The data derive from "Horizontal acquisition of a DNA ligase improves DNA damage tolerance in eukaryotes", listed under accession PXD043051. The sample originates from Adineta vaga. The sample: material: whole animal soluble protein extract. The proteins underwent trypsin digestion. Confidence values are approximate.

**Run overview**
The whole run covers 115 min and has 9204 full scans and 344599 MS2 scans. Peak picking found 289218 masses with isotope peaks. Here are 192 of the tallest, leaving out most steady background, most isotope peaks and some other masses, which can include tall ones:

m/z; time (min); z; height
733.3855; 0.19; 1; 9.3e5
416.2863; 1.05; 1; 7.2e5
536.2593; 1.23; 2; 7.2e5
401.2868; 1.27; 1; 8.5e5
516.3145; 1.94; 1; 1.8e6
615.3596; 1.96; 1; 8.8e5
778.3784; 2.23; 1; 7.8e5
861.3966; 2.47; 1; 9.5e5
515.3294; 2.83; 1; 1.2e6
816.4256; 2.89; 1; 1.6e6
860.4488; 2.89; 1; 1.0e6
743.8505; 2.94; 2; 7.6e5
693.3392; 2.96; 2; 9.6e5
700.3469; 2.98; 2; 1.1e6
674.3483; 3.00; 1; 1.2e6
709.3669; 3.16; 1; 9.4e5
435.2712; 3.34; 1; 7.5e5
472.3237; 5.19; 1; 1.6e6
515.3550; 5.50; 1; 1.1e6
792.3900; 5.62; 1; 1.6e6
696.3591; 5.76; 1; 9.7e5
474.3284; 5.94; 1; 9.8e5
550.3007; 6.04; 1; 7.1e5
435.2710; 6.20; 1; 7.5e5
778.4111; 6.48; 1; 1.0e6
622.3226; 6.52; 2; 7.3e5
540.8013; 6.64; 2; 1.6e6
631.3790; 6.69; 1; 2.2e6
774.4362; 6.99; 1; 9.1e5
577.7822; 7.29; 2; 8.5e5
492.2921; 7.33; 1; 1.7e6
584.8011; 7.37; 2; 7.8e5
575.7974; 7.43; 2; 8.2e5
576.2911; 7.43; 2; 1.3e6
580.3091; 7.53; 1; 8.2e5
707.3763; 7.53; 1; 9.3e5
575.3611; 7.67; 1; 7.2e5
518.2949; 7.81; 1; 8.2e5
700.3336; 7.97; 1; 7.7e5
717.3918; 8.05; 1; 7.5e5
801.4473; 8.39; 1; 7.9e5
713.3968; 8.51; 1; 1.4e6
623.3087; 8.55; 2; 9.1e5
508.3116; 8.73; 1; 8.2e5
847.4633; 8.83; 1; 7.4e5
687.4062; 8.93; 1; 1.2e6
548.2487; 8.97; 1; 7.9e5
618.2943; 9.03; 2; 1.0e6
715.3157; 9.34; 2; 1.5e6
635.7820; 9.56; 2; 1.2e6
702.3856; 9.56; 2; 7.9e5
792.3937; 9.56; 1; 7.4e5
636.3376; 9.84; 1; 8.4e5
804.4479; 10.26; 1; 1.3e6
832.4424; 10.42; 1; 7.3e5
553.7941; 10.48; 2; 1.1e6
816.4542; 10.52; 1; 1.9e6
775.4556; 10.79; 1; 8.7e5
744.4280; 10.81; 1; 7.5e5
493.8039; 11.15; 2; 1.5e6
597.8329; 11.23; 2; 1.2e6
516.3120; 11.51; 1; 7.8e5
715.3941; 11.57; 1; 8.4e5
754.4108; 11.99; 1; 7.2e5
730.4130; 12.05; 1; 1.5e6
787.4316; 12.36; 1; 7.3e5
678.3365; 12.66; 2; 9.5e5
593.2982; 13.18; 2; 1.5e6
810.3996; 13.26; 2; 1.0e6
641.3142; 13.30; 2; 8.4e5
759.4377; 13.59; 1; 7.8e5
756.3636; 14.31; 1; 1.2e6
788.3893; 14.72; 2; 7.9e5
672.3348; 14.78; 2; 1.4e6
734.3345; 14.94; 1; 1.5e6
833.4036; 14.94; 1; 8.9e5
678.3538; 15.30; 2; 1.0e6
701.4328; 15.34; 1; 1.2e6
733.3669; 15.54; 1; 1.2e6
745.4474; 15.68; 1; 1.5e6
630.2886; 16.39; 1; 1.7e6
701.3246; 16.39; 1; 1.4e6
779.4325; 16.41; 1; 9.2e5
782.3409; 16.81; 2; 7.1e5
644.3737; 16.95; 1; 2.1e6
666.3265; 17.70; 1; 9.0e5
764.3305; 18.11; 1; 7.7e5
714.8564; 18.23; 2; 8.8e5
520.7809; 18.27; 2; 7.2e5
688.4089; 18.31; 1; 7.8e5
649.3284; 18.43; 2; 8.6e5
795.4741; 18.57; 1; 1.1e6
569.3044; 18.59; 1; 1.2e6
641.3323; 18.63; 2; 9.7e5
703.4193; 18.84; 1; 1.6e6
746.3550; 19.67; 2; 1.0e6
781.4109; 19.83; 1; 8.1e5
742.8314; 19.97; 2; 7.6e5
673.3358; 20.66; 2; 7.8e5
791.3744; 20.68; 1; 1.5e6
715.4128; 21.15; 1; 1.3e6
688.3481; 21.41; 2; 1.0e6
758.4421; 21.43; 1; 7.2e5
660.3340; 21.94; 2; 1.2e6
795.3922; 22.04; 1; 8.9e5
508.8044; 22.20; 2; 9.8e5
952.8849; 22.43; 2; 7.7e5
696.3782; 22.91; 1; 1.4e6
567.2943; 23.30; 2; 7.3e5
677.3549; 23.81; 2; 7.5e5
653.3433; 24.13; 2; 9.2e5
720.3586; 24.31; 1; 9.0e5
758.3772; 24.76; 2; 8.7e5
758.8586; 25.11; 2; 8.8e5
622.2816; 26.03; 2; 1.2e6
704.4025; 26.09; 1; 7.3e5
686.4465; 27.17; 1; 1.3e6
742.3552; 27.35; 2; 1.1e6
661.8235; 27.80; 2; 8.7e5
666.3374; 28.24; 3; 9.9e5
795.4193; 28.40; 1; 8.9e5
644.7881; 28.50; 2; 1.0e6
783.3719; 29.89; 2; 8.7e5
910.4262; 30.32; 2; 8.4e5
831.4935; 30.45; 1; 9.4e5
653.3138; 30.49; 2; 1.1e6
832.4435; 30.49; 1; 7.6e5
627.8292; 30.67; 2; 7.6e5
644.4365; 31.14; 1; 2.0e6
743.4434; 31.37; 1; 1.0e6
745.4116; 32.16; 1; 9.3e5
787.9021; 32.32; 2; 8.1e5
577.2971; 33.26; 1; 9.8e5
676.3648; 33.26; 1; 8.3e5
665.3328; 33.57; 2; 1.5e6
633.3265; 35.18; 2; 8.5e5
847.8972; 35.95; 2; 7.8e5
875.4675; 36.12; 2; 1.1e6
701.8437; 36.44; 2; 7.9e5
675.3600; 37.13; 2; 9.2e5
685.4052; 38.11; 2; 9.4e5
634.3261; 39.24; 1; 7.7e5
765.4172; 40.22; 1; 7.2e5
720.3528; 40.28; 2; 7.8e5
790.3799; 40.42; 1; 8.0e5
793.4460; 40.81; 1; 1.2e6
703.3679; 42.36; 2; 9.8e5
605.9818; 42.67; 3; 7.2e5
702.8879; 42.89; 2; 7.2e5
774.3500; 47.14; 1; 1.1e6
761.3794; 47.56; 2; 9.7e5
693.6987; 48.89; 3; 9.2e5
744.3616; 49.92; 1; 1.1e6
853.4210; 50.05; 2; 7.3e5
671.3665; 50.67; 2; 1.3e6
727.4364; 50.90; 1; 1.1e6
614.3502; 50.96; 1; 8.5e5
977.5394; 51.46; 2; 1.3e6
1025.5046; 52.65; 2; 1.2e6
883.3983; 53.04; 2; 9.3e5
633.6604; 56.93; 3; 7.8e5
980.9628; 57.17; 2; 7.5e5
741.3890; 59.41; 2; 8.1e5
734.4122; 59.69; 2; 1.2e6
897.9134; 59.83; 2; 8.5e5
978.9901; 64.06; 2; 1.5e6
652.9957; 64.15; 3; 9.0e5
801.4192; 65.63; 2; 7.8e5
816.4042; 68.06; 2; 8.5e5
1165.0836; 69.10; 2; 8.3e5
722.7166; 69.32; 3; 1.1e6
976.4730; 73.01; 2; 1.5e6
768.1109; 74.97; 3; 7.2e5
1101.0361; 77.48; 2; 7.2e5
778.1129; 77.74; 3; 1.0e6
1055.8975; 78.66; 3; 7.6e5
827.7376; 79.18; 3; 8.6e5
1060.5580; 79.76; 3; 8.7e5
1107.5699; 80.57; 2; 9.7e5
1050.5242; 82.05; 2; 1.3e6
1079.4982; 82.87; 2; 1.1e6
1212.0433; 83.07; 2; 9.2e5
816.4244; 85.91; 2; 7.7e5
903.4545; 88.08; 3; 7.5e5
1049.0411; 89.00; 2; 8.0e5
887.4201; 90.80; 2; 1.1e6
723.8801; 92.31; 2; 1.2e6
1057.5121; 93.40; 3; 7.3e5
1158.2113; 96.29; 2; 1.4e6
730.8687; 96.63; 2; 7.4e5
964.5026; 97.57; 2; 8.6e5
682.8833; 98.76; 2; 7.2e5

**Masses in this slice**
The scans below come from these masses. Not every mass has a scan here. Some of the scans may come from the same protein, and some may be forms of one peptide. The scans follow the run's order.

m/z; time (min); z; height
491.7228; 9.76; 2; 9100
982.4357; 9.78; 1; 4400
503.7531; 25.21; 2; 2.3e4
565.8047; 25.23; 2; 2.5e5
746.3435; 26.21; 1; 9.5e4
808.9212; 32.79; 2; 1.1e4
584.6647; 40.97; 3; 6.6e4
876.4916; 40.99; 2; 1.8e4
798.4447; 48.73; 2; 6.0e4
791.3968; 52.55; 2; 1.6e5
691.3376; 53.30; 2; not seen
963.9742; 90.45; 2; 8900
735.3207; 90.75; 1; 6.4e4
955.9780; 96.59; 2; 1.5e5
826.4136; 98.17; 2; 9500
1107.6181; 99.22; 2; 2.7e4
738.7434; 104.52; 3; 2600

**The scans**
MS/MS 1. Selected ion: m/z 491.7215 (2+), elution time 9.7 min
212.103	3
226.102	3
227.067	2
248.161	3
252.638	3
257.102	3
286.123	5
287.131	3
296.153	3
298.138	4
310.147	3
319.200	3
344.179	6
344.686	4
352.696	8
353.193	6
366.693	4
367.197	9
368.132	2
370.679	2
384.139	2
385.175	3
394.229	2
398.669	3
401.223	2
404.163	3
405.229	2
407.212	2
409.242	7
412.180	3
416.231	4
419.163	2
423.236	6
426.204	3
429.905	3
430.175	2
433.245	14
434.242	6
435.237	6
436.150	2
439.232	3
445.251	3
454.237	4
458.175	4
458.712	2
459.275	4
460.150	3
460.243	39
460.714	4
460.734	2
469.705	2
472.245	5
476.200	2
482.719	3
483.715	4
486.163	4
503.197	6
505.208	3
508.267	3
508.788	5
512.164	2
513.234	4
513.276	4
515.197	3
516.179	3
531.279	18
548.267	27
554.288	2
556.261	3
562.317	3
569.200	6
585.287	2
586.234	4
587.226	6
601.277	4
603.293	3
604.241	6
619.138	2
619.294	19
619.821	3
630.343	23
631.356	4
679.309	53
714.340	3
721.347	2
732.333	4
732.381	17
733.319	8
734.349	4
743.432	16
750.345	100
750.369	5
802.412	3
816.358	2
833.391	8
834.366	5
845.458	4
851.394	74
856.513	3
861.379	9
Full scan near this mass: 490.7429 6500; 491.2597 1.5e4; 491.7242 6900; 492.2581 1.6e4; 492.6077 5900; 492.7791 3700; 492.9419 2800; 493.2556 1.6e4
Call: MTAMDNATK (prob. 99%)
Protein: ATP synthase subunit gamma, mitochondrial (EDS130_LOCUS44358, A0A815VB09, Adineta ricciae)
Fragment annotation: 750.345 = y7; 851.394 = y8; 679.309 = y6; 548.267 = y5; 433.245 = y4; 733.319 = y7-NH3; 833.391 = y8-H2O; 834.366 = y8-NH3; 286.123 = b3-H2O; 732.333 = y7-H2O; 248.161 = y2; 482.719 = precursor-H2O++; 319.200 = y3; 426.204 = y8++; 419.163 = internal-TAMD

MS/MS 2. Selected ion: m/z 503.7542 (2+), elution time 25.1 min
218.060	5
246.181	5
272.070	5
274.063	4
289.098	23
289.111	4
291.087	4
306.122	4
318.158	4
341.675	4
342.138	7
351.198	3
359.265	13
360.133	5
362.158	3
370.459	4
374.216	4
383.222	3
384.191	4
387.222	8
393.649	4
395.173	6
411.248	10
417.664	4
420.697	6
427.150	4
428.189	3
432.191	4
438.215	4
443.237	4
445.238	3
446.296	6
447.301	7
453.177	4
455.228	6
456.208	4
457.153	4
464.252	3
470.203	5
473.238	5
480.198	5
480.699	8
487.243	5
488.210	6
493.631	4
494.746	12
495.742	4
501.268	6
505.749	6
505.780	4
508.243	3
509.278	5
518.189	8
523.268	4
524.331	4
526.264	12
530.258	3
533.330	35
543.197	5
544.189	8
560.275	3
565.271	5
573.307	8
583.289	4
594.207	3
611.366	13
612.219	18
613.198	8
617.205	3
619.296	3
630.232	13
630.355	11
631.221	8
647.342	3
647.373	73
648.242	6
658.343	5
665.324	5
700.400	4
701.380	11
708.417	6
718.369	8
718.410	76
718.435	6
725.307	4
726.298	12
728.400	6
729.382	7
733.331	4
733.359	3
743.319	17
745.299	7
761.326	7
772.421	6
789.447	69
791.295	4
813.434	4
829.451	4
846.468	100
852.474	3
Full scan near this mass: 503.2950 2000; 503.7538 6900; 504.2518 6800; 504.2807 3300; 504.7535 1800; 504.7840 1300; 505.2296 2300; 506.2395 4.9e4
Call: C(+57.02)GAANSSIVK (prob. 99%)
Protein: ATP synthase subunit gamma, mitochondrial (EDS130_LOCUS44358, A0A815VB09, Adineta ricciae)
Fragment annotation: 846.468 = y9; 718.410 = y7; 647.373 = y6; 789.447 = y8; 533.330 = y5; 289.098 = b3; 743.319 = b8-H2O; 359.265 = y3; 630.232 = b7-H2O; 494.746 = precursor-H2O++; 701.380 = y7-NH3; 631.221 = b7-NH3; 387.222 = internal-SSIV; 761.326 = b8; 446.296 = y4; 648.242 = b7; 772.421 = y8-NH3; 360.133 = b4; 246.181 = y2; 218.060 = b2; 543.197 = b6-H2O; 457.153 = b5-NH3; 700.400 = y7-H2O; 733.331 = a8; 351.198 = y7-NH3++

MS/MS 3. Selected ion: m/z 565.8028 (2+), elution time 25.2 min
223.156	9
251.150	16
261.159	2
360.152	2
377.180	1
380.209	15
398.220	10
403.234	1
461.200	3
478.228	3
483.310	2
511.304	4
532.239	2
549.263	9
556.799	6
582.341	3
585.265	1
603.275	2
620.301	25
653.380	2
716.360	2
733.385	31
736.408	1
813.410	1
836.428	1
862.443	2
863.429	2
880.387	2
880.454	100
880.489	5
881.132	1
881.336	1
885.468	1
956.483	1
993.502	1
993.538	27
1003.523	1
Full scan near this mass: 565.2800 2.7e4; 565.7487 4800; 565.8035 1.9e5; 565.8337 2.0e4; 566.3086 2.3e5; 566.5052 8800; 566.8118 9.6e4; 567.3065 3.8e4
Call: HLFIAATSDR (prob. 99%)
Protein: ATP synthase subunit gamma, mitochondrial (EDS130_LOCUS44358, A0A815VB09, Adineta ricciae)
Fragment annotation: 880.454 = y8; 733.385 = y7; 993.538 = y9; 620.301 = y6; 251.150 = b2; 380.209 = b3-H2O; 398.220 = b3; 223.156 = a2; 549.263 = y5; 556.799 = precursor-H2O++; 511.304 = b4; 478.228 = y4; 582.341 = b5; 461.200 = y4-NH3; 863.429 = y8-NH3; 862.443 = y8-H2O; 653.380 = b6; 603.275 = y6-NH3; 360.152 = y3-NH3; 483.310 = a4; 716.360 = y7-NH3; 261.159 = internal-LF; 532.239 = y5-NH3; 403.234 = internal-FIAA; 956.483 = b9; 377.180 = y3

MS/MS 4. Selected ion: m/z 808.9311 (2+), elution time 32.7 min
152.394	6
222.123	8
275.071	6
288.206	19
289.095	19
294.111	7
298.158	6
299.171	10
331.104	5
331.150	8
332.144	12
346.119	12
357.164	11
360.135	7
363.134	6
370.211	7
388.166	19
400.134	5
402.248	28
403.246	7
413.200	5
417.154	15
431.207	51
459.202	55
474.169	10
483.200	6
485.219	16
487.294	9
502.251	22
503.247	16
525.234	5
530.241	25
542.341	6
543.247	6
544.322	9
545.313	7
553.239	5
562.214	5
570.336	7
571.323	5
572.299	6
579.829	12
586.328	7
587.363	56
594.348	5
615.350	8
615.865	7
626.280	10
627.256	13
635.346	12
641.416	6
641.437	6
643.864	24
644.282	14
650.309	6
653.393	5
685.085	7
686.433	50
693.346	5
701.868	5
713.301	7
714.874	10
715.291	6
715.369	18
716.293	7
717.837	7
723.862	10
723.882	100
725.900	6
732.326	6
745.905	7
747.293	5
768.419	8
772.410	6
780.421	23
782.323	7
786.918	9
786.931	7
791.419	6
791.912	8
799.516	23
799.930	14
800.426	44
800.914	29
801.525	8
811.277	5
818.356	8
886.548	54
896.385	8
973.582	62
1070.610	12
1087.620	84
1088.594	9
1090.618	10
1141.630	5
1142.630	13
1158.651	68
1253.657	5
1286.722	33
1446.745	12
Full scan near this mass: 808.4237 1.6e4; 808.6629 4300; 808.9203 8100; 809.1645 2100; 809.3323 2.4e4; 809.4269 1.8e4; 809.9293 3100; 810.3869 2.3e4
Call: GLC(+57.02)GAANSSIVK(+57.02)NIR (prob. 90%)
Protein: ATP synthase subunit gamma, mitochondrial (EDS130_LOCUS44358, A0A815VB09, Adineta ricciae)
Fragment annotation: 723.882 = y13++; 1087.620 = y9; 1158.651 = y10; 973.582 = y8; 587.363 = y4; 459.202 = b5; 886.548 = y7; 431.207 = a5; 686.433 = y5; 800.426 = precursor-NH3++; 1286.722 = y12; 402.248 = y3; 530.241 = b6; 643.864 = y12++; 780.421 = y14++; 799.516 = y6; 289.095 = internal-C(+57.02)GA; 288.206 = y2; 388.166 = b4; 715.369 = y13-NH3++; 799.930 = precursor-H2O++; 644.282 = b7; 627.256 = b7-NH3; 1446.745 = y13; 579.829 = y10++; 1070.610 = y9-NH3; 635.346 = y12-NH3++; 714.874 = y13-H2O++; 626.280 = b7-H2O; 487.294 = y8++; 544.322 = y9++; 818.356 = b9; 615.350 = y11++; 360.135 = internal-C(+57.02)GAA; 713.301 = b8-H2O; 570.336 = y4-NH3; 1141.630 = y10-NH3; 571.323 = y10-NH3++

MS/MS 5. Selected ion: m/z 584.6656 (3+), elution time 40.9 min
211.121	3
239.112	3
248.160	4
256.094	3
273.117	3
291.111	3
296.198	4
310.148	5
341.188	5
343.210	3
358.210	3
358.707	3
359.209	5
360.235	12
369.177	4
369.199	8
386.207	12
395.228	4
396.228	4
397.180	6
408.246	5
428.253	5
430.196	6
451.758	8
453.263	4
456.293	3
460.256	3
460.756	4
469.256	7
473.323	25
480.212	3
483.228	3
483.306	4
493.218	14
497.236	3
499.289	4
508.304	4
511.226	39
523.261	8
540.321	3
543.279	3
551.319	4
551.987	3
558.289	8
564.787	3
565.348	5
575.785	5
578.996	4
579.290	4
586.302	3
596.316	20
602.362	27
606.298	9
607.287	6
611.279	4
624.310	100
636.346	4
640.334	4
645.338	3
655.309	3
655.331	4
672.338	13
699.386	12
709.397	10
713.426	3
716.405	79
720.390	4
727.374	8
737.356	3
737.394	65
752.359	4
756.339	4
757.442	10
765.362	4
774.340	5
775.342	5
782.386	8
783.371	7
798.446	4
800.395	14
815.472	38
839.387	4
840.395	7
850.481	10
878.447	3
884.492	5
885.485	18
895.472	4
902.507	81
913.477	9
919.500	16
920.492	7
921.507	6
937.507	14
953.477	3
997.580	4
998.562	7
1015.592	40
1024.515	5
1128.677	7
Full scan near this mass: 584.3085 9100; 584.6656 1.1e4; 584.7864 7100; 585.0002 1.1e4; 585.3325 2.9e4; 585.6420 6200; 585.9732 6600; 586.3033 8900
Call: THASNLLLSVNE(+14.02)VGKR (prob. 15%); else THASNLLLSVNEVGK(+14.02)R (prob. 10%)
Positional isomers that this scan does not fully resolve.
Protein: ATP synthase subunit gamma, mitochondrial (EDS130_LOCUS44358, A0A815VB09, Adineta ricciae), if the peptide is right
Fragment annotation for the leading candidate: 624.310 = b6; 902.507 = y8; 716.405 = y6; 737.394 = b7; 1015.592 = y9; 511.226 = b5; 815.472 = y7; 602.362 = y5; 596.316 = a6; 885.485 = y8-NH3; 919.500 = b9-H2O; 493.218 = b5-H2O; 937.507 = b9; 360.235 = y3; 699.386 = y6-NH3; 850.481 = b8; 709.397 = a7; 757.442 = y14++; 606.298 = b6-H2O; 451.758 = y8++; 369.199 = b7++; 998.562 = y9-NH3; 1128.677 = y10; 469.256 = b9++; 920.492 = b9-NH3; 607.287 = b6-NH3; 397.180 = b4; 408.246 = y7++; 428.253 = internal-SNLL; 884.492 = y8-H2O; 310.148 = b3; 499.289 = y9-H2O++; 798.446 = y7-NH3; 508.304 = y9++; 997.580 = y9-H2O; 578.996 = precursor-NH3+++; 211.121 = a2; 483.228 = a5; 273.117 = internal-ASN; 343.210 = y3-NH3; 460.256 = b9-H2O++; 358.707 = y6++; 239.112 = b2

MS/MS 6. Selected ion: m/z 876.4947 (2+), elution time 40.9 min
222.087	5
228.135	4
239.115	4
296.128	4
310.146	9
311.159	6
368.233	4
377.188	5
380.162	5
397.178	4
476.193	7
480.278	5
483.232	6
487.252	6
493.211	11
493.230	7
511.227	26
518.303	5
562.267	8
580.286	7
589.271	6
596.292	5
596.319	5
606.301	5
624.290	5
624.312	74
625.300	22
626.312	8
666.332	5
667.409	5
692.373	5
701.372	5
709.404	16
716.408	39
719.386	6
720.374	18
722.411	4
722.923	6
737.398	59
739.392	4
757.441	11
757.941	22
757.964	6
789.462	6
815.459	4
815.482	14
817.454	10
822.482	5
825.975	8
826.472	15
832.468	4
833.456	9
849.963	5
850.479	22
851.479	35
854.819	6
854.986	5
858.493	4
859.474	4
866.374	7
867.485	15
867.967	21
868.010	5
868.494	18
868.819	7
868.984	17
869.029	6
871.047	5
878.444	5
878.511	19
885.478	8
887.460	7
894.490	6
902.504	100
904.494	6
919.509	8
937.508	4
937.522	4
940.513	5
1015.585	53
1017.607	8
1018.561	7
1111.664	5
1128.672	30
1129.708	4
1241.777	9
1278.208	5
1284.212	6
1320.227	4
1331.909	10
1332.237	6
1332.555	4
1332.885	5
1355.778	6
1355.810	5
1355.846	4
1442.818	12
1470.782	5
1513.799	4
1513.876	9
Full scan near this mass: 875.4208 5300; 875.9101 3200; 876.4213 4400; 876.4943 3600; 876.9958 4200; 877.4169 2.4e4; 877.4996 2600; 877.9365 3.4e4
Call: THASNLLLSVNE(+14.02)VGKR (prob. 60%); else THASNLLLSVNEVGK(+14.02)R (prob. 20%); else THASNLLLSVNEVGKR(+14.02) (prob. 5%)
Positional isomers that this scan does not fully resolve.
Protein: ATP synthase subunit gamma, mitochondrial (EDS130_LOCUS44358, A0A815VB09, Adineta ricciae)
Fragment annotation for the leading candidate: 902.504 = y8; 624.312 = b6; 737.398 = b7; 1015.585 = y9; 716.408 = y6; 1128.672 = y10; 511.227 = b5; 850.479 = b8; 867.967 = precursor-NH3++; 720.374 = b7-NH3; 709.404 = a7; 867.485 = precursor-H2O++; 826.472 = y15++ iso1; 815.482 = y7; 1442.818 = y13; 493.211 = b5-H2O; 757.441 = y14++; 817.454 = y15-NH3++; 833.456 = b8-NH3; 310.146 = b3; 1513.876 = y14; 1241.777 = y11; 885.478 = y8-NH3; 825.975 = y15++; 919.509 = b9-H2O; 1018.561 = b10-H2O; 483.232 = a5; 719.386 = b7-H2O; 822.482 = a8; 1111.664 = y10-NH3; 1355.810 = y12; 606.301 = b6-H2O; 596.319 = a6; 937.508 = b9; 239.115 = b2; 228.135 = internal-NL; 832.468 = b8-H2O; 397.178 = b4

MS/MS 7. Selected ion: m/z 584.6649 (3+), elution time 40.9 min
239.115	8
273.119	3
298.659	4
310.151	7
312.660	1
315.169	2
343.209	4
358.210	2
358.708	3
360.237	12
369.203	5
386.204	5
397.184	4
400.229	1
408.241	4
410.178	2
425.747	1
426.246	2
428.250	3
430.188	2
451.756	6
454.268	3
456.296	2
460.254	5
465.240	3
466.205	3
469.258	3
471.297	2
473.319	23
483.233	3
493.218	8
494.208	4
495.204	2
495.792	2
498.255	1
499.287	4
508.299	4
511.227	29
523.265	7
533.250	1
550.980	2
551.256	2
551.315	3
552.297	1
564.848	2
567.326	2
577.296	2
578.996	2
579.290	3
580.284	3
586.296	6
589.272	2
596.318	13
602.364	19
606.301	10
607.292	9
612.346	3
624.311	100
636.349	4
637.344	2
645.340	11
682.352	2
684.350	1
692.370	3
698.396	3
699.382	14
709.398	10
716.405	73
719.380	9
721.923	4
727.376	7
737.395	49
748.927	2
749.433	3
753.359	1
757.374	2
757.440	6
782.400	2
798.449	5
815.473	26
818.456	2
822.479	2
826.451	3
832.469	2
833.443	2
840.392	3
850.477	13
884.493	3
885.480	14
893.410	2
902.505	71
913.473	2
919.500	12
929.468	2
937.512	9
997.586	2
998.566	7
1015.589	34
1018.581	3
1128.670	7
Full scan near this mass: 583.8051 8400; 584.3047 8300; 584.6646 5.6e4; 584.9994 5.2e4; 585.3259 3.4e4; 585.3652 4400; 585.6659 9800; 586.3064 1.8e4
Call: THASNLLLSVNE(+14.02)VGKR (prob. 25%); else THASNLLLSVNEVGK(+14.02)R (prob. 10%)
Positional isomers that this scan does not fully resolve.
Protein: ATP synthase subunit gamma, mitochondrial (EDS130_LOCUS44358, A0A815VB09, Adineta ricciae), if the peptide is right
Fragment annotation for the leading candidate: 624.311 = b6; 716.405 = y6; 902.505 = y8; 737.395 = b7; 1015.589 = y9; 511.227 = b5; 815.473 = y7; 602.364 = y5; 699.382 = y6-NH3; 885.480 = y8-NH3; 596.318 = a6; 850.477 = b8; 919.500 = b9-H2O; 360.237 = y3; 709.398 = a7; 606.301 = b6-H2O; 607.292 = b6-NH3; 937.512 = b9; 719.380 = b7-H2O; 239.115 = b2; 493.218 = b5-H2O; 1128.670 = y10; 998.566 = y9-NH3; 310.151 = b3; 757.440 = y14++; 451.756 = y8++; 386.204 = internal-ASNL; 369.203 = b7++; 460.254 = b9-H2O++; 798.449 = y7-NH3; 343.209 = y3-NH3; 499.287 = y9-H2O++; 397.184 = b4; 408.241 = y7++; 508.299 = y9++; 721.923 = y13++; 483.233 = a5; 884.493 = y8-H2O; 358.708 = y6++; 273.119 = internal-ASN; 428.250 = internal-SNLL; 698.396 = y6-H2O; 551.315 = y15+++ iso1; 1018.581 = b10-H2O; 469.258 = b9++; 315.169 = internal-SNL; 832.469 = b8-H2O; 564.848 = y10++; 578.996 = precursor-NH3+++; 550.980 = y15+++; 833.443 = b8-NH3; 997.586 = y9-H2O; 748.927 = y14-NH3++; 822.479 = a8; 410.178 = internal-HASN; 312.660 = b6++; 425.747 = b8++

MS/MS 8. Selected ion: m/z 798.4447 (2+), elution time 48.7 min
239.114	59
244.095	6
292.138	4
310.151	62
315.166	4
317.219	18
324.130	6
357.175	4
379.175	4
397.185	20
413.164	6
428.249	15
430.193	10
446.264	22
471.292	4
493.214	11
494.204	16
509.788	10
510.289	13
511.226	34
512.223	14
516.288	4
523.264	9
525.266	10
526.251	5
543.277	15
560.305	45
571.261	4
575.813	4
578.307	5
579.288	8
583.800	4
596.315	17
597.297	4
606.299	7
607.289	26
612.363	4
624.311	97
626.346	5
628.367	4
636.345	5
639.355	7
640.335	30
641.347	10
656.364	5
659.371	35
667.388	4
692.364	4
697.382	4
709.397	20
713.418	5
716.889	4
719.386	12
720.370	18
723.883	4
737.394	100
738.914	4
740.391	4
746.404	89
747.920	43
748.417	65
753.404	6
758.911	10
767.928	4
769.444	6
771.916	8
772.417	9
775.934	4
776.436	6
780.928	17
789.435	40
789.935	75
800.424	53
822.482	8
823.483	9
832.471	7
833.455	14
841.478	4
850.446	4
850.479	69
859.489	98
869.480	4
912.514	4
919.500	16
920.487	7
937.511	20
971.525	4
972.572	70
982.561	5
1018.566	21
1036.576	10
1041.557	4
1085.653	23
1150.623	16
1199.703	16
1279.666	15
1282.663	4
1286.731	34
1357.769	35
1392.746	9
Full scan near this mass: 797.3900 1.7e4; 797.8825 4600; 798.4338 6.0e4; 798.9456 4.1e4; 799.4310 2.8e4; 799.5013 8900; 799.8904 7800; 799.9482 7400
Call: unidentified

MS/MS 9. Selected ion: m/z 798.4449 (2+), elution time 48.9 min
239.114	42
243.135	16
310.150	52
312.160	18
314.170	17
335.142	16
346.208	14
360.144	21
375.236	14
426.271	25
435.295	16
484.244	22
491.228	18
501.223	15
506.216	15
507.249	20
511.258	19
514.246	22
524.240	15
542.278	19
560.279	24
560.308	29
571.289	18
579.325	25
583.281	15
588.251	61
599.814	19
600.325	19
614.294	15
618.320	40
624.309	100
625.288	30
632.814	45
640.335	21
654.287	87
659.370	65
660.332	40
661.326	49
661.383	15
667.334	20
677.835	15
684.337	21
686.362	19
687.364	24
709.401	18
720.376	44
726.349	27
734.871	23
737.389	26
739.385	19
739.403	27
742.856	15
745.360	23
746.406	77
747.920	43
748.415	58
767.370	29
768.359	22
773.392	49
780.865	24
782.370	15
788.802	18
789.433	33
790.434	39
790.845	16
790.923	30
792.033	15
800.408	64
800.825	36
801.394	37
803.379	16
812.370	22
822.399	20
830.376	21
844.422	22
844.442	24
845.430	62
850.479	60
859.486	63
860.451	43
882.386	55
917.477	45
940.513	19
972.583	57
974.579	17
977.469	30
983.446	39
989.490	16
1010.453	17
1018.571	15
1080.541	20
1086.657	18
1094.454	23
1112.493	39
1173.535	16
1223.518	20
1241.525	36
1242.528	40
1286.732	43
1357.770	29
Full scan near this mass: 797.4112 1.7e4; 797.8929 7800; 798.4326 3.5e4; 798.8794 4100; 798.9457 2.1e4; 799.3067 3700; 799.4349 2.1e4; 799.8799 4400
Call: THASNLLLSVNE(+14.02)VGK (prob. 65%); else THASNLLLSVNEVGK(+14.02) (prob. 10%)
Positional isomers that this scan does not fully resolve.
Protein: ATP synthase subunit gamma, mitochondrial (EDS130_LOCUS44358, A0A815VB09, Adineta ricciae), if the peptide is right
Fragment annotation for the leading candidate: 624.309 = b6; 746.406 = y7; 659.370 = y6; 859.486 = y8; 850.479 = b8; 748.415 = y14++ iso1; 972.583 = y9; 310.150 = b3; 720.376 = b7-NH3; 747.920 = y14++; 1286.732 = y12; 239.114 = b2; 789.433 = precursor-H2O++; 560.308 = y5; 1357.770 = y13; 739.403 = y14-NH3++; 737.389 = b7; 709.401 = a7; 1018.571 = b10-H2O

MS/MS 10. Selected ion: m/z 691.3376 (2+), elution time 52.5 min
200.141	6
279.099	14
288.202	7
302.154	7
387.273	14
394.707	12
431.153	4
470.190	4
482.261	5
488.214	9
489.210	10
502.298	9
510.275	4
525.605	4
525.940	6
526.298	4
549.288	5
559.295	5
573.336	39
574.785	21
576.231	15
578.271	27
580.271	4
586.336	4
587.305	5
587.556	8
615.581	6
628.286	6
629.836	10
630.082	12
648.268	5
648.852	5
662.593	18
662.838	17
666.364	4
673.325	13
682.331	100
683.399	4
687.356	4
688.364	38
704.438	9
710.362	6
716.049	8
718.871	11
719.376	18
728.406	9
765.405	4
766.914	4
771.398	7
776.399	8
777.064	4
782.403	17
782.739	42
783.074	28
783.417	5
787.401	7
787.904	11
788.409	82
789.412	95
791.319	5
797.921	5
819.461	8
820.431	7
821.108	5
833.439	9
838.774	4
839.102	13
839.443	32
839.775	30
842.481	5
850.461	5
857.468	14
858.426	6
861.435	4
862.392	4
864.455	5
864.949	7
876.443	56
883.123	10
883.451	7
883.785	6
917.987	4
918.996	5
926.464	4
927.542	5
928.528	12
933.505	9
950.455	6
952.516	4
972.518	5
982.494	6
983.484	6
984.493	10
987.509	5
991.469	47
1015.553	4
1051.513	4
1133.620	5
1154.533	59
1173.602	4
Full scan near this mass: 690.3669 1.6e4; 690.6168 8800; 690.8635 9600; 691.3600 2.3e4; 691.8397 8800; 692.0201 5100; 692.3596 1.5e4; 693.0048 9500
Call: QVYDSTDADVLR (prob. 99%)
Protein: ATP synthase subunit gamma, mitochondrial (EDS130_LOCUS44358, A0A815VB09, Adineta ricciae)
Fragment annotation: 682.331 = precursor-H2O++; 789.412 = y7; 1154.533 = y10; 876.443 = y8; 991.469 = y9; 573.336 = y5; 688.364 = y6; 576.231 = b5-NH3; 387.273 = y3; 488.214 = b4-H2O; 502.298 = y4; 288.202 = y2; 771.398 = y7-H2O; 858.426 = y8-H2O; 200.141 = a2; 791.319 = b7-H2O

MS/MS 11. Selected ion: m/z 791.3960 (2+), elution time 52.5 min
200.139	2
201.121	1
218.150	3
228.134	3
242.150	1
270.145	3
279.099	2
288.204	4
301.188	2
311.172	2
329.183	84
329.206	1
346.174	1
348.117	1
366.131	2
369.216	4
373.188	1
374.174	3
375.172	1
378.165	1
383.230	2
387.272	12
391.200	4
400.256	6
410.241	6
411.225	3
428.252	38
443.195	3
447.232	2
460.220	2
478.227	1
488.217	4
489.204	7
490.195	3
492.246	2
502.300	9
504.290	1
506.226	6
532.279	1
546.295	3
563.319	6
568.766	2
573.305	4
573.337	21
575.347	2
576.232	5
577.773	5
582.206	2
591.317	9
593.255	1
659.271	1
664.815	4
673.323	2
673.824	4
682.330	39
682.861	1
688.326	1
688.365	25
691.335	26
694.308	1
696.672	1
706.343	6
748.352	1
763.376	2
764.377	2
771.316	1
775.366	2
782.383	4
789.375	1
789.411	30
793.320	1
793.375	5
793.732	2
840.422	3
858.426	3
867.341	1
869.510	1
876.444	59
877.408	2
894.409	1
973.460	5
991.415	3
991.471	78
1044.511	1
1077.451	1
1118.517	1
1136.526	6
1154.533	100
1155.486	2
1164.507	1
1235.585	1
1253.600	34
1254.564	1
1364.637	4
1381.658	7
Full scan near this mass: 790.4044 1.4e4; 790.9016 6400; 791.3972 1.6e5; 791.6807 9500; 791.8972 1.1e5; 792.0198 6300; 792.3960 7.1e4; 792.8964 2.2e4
Relative to scan 10, this peptide measures about 200.12 Da heavier. Recurring here: scan 10's y3, y4, y5, y6, y7, y8, y9 and y10.
Call: SIQVYDSTDADVLR (prob. 99%)
Protein: ATP synthase subunit gamma, mitochondrial (EDS130_LOCUS44358, A0A815VB09, Adineta ricciae)
Fragment annotation: 1154.533 = y10; 329.183 = b3; 991.471 = y9; 876.444 = y8; 682.330 = y12-H2O++; 428.252 = b4; 1253.600 = y11; 789.411 = y7; 691.335 = y12++; 688.365 = y6; 573.337 = y5; 387.272 = y3; 502.300 = y4; 591.317 = b5; 1381.658 = y12; 506.226 = internal-QVYD; 706.343 = b6; 410.241 = b4-H2O; 400.256 = a4; 563.319 = a5; 1136.526 = y10-H2O; 793.375 = b7; 973.460 = y9-H2O; 577.773 = y10++; 288.204 = y2; 391.200 = internal-QVY; 573.305 = b5-H2O; 1364.637 = y12-NH3; 782.383 = precursor-H2O++; 858.426 = y8-H2O; 228.134 = internal-QV; 411.225 = b4-NH3; 279.099 = internal-YD; 311.172 = b3-H2O; 775.366 = b7-H2O; 366.131 = internal-YDS; 200.139 = internal-QV-CO; 568.766 = y10-H2O++; 301.188 = a3; 1235.585 = y11-H2O; 688.326 = b6-H2O; 201.121 = b2; 348.117 = internal-YDS-H2O; 242.150 = internal-IQ; 378.165 = internal-VYD

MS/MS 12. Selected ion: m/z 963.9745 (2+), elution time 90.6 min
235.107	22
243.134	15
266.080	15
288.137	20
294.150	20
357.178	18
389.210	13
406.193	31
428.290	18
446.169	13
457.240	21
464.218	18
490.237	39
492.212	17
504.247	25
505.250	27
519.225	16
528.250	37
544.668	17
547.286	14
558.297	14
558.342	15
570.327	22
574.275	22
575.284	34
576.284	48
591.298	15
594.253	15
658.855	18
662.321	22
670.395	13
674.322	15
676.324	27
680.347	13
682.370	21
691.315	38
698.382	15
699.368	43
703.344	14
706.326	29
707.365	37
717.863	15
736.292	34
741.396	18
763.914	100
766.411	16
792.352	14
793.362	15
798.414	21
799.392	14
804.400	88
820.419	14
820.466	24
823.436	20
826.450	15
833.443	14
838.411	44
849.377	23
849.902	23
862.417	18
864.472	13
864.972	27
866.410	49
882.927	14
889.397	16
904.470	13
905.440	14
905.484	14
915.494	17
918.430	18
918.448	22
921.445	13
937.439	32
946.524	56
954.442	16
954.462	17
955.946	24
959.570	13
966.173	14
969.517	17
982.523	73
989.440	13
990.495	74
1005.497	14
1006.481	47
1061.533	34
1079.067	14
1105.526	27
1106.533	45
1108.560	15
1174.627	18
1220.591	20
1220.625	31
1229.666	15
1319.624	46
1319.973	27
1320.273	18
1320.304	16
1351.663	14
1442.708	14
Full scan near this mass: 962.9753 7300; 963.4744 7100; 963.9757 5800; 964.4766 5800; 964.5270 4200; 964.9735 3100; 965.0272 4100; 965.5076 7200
Call: SFQEFNLASVLYYAM(+15.99)K (prob. 99%)
Protein: ATP synthase subunit gamma, mitochondrial (EDS130_LOCUS44358, A0A815VB09, Adineta ricciae)
Fragment annotation: 804.400 = y6; 990.495 = y8; 866.410 = b7; 1006.481 = b9-H2O; 1106.533 = b10-NH3; 838.411 = y14-NH3++; 691.315 = y5; 528.250 = y4; 736.292 = b6-NH3; 1061.533 = y9; 937.439 = b8; 1105.526 = b10-H2O; 504.247 = internal-EFNL; 849.377 = b7-NH3; 235.107 = b2; 294.150 = y2; 464.218 = a4; 1174.627 = y10; 492.212 = b4; 519.225 = internal-QEFN
Likely co-fragmented peptide: SLKVEEFLPIVSEFYK (2+, m/z 964.53): 428.290 = b4; 833.443 = b7; 946.524 = b8; 982.523 = y8

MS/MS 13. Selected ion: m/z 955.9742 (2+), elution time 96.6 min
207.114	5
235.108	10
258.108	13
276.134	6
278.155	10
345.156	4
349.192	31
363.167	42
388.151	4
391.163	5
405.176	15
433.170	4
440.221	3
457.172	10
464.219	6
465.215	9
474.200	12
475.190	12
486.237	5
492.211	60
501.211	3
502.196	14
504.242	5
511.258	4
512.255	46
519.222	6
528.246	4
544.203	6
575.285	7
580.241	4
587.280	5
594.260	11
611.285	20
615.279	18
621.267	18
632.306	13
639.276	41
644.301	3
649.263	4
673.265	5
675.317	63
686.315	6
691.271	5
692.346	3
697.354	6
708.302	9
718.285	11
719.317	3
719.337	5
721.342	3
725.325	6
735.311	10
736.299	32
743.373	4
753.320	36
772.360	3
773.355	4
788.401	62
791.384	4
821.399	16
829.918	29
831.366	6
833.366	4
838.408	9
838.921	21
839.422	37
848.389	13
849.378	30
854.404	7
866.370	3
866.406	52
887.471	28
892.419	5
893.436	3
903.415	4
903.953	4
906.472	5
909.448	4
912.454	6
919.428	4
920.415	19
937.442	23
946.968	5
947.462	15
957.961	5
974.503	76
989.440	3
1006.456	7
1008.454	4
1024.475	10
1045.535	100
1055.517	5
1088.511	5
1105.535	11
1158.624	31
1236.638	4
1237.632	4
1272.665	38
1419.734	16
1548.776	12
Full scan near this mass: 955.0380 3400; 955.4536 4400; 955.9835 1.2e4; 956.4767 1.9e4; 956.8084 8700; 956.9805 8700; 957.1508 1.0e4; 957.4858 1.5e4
Against scan 12, the neutral mass is about 16.00 Da lighter. Shared peaks include that scan's b2, b4, b7 and b8. Shifted by that mass: scan 12's y2 to 278.155, y4 to 512.255, y5 to 675.317, y6 to 788.401, y8 to 974.503.
Call: SFQEFNLASVLYYAMK (prob. 99%)
Protein: ATP synthase subunit gamma, mitochondrial (EDS130_LOCUS44358, A0A815VB09, Adineta ricciae)
Fragment annotation: 1045.535 = y9; 974.503 = y8; 675.317 = y5; 788.401 = y6; 492.211 = b4; 866.406 = b7; 512.255 = y4; 363.167 = b3; 639.276 = b5; 1272.665 = y11; 839.422 = y14++ iso1; 753.320 = b6; 736.299 = b6-NH3; 1158.624 = y10; 349.192 = y3; 849.378 = b7-NH3; 829.918 = y14-H2O++; 887.471 = y7; 937.442 = b8; 838.921 = y14++; 611.285 = a5; 920.415 = b8-NH3; 621.267 = b5-H2O; 1419.734 = y12; 405.176 = internal-FQE; 947.462 = precursor-NH3++; 258.108 = internal-QE; 848.389 = b7-H2O; 474.200 = b4-H2O; 1548.776 = y13; 1105.535 = b10-H2O; 1024.475 = b9; 278.155 = y2; 735.311 = b6-H2O; 235.108 = b2; 838.408 = a7; 1006.456 = b9-H2O; 725.325 = a6; 276.134 = internal-FQ; 519.222 = internal-QEFN; 912.454 = y15++; 207.114 = a2; 946.968 = precursor-H2O++; 504.242 = internal-EFNL; 391.163 = internal-EFN; 511.258 = internal-LYYA; 1237.632 = b11 iso1; 919.428 = b8-H2O; 909.448 = a8; 345.156 = b3-H2O; 1236.638 = b11; 440.221 = internal-LYY

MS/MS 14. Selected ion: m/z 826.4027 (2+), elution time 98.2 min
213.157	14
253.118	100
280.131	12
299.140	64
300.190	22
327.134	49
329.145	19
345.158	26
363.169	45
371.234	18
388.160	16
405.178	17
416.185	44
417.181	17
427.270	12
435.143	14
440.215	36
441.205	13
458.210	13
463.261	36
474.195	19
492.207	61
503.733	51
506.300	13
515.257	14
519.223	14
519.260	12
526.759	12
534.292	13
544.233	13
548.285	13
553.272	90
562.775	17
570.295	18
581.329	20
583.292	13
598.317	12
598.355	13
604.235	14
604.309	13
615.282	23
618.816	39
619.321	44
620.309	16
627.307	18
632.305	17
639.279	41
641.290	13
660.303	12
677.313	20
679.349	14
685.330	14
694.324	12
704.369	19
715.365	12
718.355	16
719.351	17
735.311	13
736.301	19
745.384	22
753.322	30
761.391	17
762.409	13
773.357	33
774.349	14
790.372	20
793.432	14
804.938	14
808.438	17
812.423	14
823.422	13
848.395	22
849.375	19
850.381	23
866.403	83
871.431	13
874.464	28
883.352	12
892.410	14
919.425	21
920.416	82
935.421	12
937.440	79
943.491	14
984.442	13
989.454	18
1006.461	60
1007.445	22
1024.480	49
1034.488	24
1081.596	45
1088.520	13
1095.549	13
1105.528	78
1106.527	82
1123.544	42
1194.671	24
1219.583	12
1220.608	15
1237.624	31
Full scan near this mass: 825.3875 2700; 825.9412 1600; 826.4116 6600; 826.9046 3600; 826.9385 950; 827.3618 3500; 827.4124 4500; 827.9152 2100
Against scan 13, this peptide measures about 259.14 Da lighter. Recurring here: that scan's b3, b4, b5, b6, b7, b8 and b9. Moved by the same mass: that scan's y4 to 253.118 (y2 here), y5 to 416.185 (y3 here), y8 to 715.365 (y6 here).
Call: SFQEFNLASVLYYA (prob. 99%)
Protein: ATP synthase subunit gamma, mitochondrial (EDS130_LOCUS44358, A0A815VB09, Adineta ricciae)
Fragment annotation: 253.118 = y2; 866.403 = b7; 920.416 = b8-NH3; 1106.527 = b10-NH3; 937.440 = b8; 1105.528 = b10-H2O; 299.140 = internal-YY-CO; 492.207 = b4; 1006.461 = b9-H2O; 1024.480 = b9; 327.134 = internal-YY; 363.169 = b3; 416.185 = y3; 1123.544 = b10; 639.279 = b5; 753.322 = b6; 345.158 = b3-H2O; 848.395 = b7-H2O; 1007.445 = b9-NH3; 300.190 = internal-SVL; 919.425 = b8-H2O; 849.375 = b7-NH3; 474.195 = b4-H2O; 736.301 = b6-NH3; 405.178 = internal-FQE; 519.223 = internal-QEFN; 1095.549 = a10; 735.311 = b6-H2O; 1219.583 = b11-NH3; 715.365 = y6

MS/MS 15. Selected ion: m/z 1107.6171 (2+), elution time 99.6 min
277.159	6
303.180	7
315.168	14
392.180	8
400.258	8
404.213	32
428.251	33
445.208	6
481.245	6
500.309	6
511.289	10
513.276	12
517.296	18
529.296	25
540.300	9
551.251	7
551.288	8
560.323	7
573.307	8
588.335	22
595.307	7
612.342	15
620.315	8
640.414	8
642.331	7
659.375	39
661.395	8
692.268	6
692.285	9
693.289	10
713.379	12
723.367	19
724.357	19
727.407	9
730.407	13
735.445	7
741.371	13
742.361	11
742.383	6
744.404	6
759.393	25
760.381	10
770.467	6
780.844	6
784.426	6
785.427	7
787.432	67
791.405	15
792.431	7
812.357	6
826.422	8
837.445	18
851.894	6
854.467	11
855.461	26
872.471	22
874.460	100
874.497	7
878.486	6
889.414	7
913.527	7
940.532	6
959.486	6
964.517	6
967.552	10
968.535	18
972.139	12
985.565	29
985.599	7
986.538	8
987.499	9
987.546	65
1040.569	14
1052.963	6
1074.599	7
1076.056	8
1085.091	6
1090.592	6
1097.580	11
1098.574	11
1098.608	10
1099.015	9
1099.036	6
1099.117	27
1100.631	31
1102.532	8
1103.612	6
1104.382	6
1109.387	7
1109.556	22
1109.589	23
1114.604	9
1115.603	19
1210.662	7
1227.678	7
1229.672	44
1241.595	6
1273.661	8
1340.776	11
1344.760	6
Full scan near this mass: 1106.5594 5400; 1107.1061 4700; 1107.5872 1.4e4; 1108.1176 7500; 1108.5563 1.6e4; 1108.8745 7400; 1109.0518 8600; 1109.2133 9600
Call: QSVITTELIEIISGAAALEQK (prob. 99%)
Protein: a variant or close relative of ATP synthase subunit gamma, mitochondrial (EDS130_LOCUS44358, A0A815VB09, Adineta ricciae)
Fragment annotation: 874.460 = y9; 787.432 = y8; 987.546 = y10; 1229.672 = y12; 659.375 = y6; 428.251 = b4; 404.213 = y3; 1100.631 = y11; 985.565 = b9; 1099.117 = precursor-NH3++; 855.461 = b8-NH3; 529.296 = b5; 759.393 = b7; 588.335 = y5; 872.471 = b8; 968.535 = b9-NH3; 517.296 = y4; 612.342 = b6-H2O; 315.168 = b3; 741.371 = b7-H2O; 730.407 = y7; 713.379 = y7-NH3; 742.361 = b7-NH3; 854.467 = b8-H2O; 1098.574 = b10-NH3 iso1; 1340.776 = b12; 1097.580 = b10-NH3; 511.289 = b5-H2O; 967.552 = b9-H2O; 1098.608 = precursor-H2O++; 1114.604 = b10; 400.258 = a4; 1210.662 = b11-NH3; 1227.678 = b11; 784.426 = y15-NH3++

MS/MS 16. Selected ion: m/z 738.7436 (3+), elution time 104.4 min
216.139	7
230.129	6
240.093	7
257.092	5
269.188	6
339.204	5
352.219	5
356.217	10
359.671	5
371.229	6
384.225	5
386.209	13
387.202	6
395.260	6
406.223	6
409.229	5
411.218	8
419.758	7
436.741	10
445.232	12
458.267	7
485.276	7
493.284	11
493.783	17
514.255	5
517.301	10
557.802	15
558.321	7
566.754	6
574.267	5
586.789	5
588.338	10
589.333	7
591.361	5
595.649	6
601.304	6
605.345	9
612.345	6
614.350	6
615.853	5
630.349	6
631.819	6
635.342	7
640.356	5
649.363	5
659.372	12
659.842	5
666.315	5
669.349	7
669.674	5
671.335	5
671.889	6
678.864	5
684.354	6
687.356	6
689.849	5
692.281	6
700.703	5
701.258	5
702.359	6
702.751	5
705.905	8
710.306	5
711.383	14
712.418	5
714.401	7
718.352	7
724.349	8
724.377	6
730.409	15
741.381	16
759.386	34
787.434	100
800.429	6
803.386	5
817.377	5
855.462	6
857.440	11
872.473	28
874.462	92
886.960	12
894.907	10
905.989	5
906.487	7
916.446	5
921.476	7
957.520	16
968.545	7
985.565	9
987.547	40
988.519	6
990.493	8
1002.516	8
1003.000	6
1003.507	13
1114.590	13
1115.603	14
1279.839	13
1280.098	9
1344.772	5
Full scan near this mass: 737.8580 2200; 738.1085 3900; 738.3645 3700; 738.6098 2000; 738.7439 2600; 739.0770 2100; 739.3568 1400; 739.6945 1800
Same neutral mass as scan 15, in a different charge state, but 5 min later. Recurring here: that scan's b10, y4, y5, y6, y7, y8, y9 and y10.
Call: QSVITTELIEIISGAAALEQK (prob. 99%)
Protein: a variant or close relative of ATP synthase subunit gamma, mitochondrial (EDS130_LOCUS44358, A0A815VB09, Adineta ricciae)
Fragment annotation: 787.434 = y8; 874.462 = y9; 987.547 = y10; 759.386 = b7; 872.473 = b8; 741.381 = b7-H2O; 730.409 = y7; 1115.603 = b10 iso1; 1114.590 = b10; 386.209 = y3-H2O; 445.232 = internal-ITTE; 659.372 = y6; 857.440 = y9-NH3; 356.217 = internal-ELI; 517.301 = y4; 588.338 = y5; 985.565 = b9; 411.218 = b4-NH3; 485.276 = y10-H2O++; 968.545 = b9-NH3; 671.889 = y13++; 612.345 = b6-H2O; 855.462 = b8-NH3; 371.229 = internal-IISG; 630.349 = b6

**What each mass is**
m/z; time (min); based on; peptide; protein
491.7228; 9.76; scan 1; MTAMDNATK; ATP synthase subunit gamma, mitochondrial (A0A815VB09)
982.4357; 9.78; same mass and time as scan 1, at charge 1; MTAMDNATK; ATP synthase subunit gamma, mitochondrial (A0A815VB09)
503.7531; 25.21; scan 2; C(+57.02)GAANSSIVK; ATP synthase subunit gamma, mitochondrial (A0A815VB09)
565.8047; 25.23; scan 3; HLFIAATSDR; ATP synthase subunit gamma, mitochondrial (A0A815VB09)
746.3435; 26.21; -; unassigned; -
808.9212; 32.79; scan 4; GLC(+57.02)GAANSSIVK(+57.02)NIR; ATP synthase subunit gamma, mitochondrial (A0A815VB09)
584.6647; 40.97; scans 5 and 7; THASNLLLSVNE(+14.02)VGKR (only a guess); ATP synthase subunit gamma, mitochondrial (A0A815VB09), if the peptide is right
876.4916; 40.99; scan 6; THASNLLLSVNE(+14.02)VGKR (site uncertain); ATP synthase subunit gamma, mitochondrial (A0A815VB09)
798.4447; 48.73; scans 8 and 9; THASNLLLSVNE(+14.02)VGK (uncertain); ATP synthase subunit gamma, mitochondrial (A0A815VB09), if the peptide is right
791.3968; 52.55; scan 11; SIQVYDSTDADVLR; ATP synthase subunit gamma, mitochondrial (A0A815VB09)
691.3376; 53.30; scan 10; QVYDSTDADVLR; ATP synthase subunit gamma, mitochondrial (A0A815VB09)
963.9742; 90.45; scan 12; SFQEFNLASVLYYAM(+15.99)K; ATP synthase subunit gamma, mitochondrial (A0A815VB09)
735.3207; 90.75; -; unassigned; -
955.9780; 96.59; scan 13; SFQEFNLASVLYYAMK; ATP synthase subunit gamma, mitochondrial (A0A815VB09)
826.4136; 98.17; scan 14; SFQEFNLASVLYYA; ATP synthase subunit gamma, mitochondrial (A0A815VB09)
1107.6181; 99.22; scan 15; QSVITTELIEIISGAAALEQK; a variant or close relative of ATP synthase subunit gamma, mitochondrial (A0A815VB09)
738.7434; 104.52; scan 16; QSVITTELIEIISGAAALEQK; a variant or close relative of ATP synthase subunit gamma, mitochondrial (A0A815VB09)

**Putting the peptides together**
- Scans 1, 2, 3, 4, 6, 10, 11, 12, 13, 14, 15 and 16: 10 peptides of ATP synthase subunit gamma, mitochondrial (EDS130_LOCUS44358, A0A815VB09, Adineta ricciae) or of its close relatives. Scans 5, 7 and 9 may belong here too.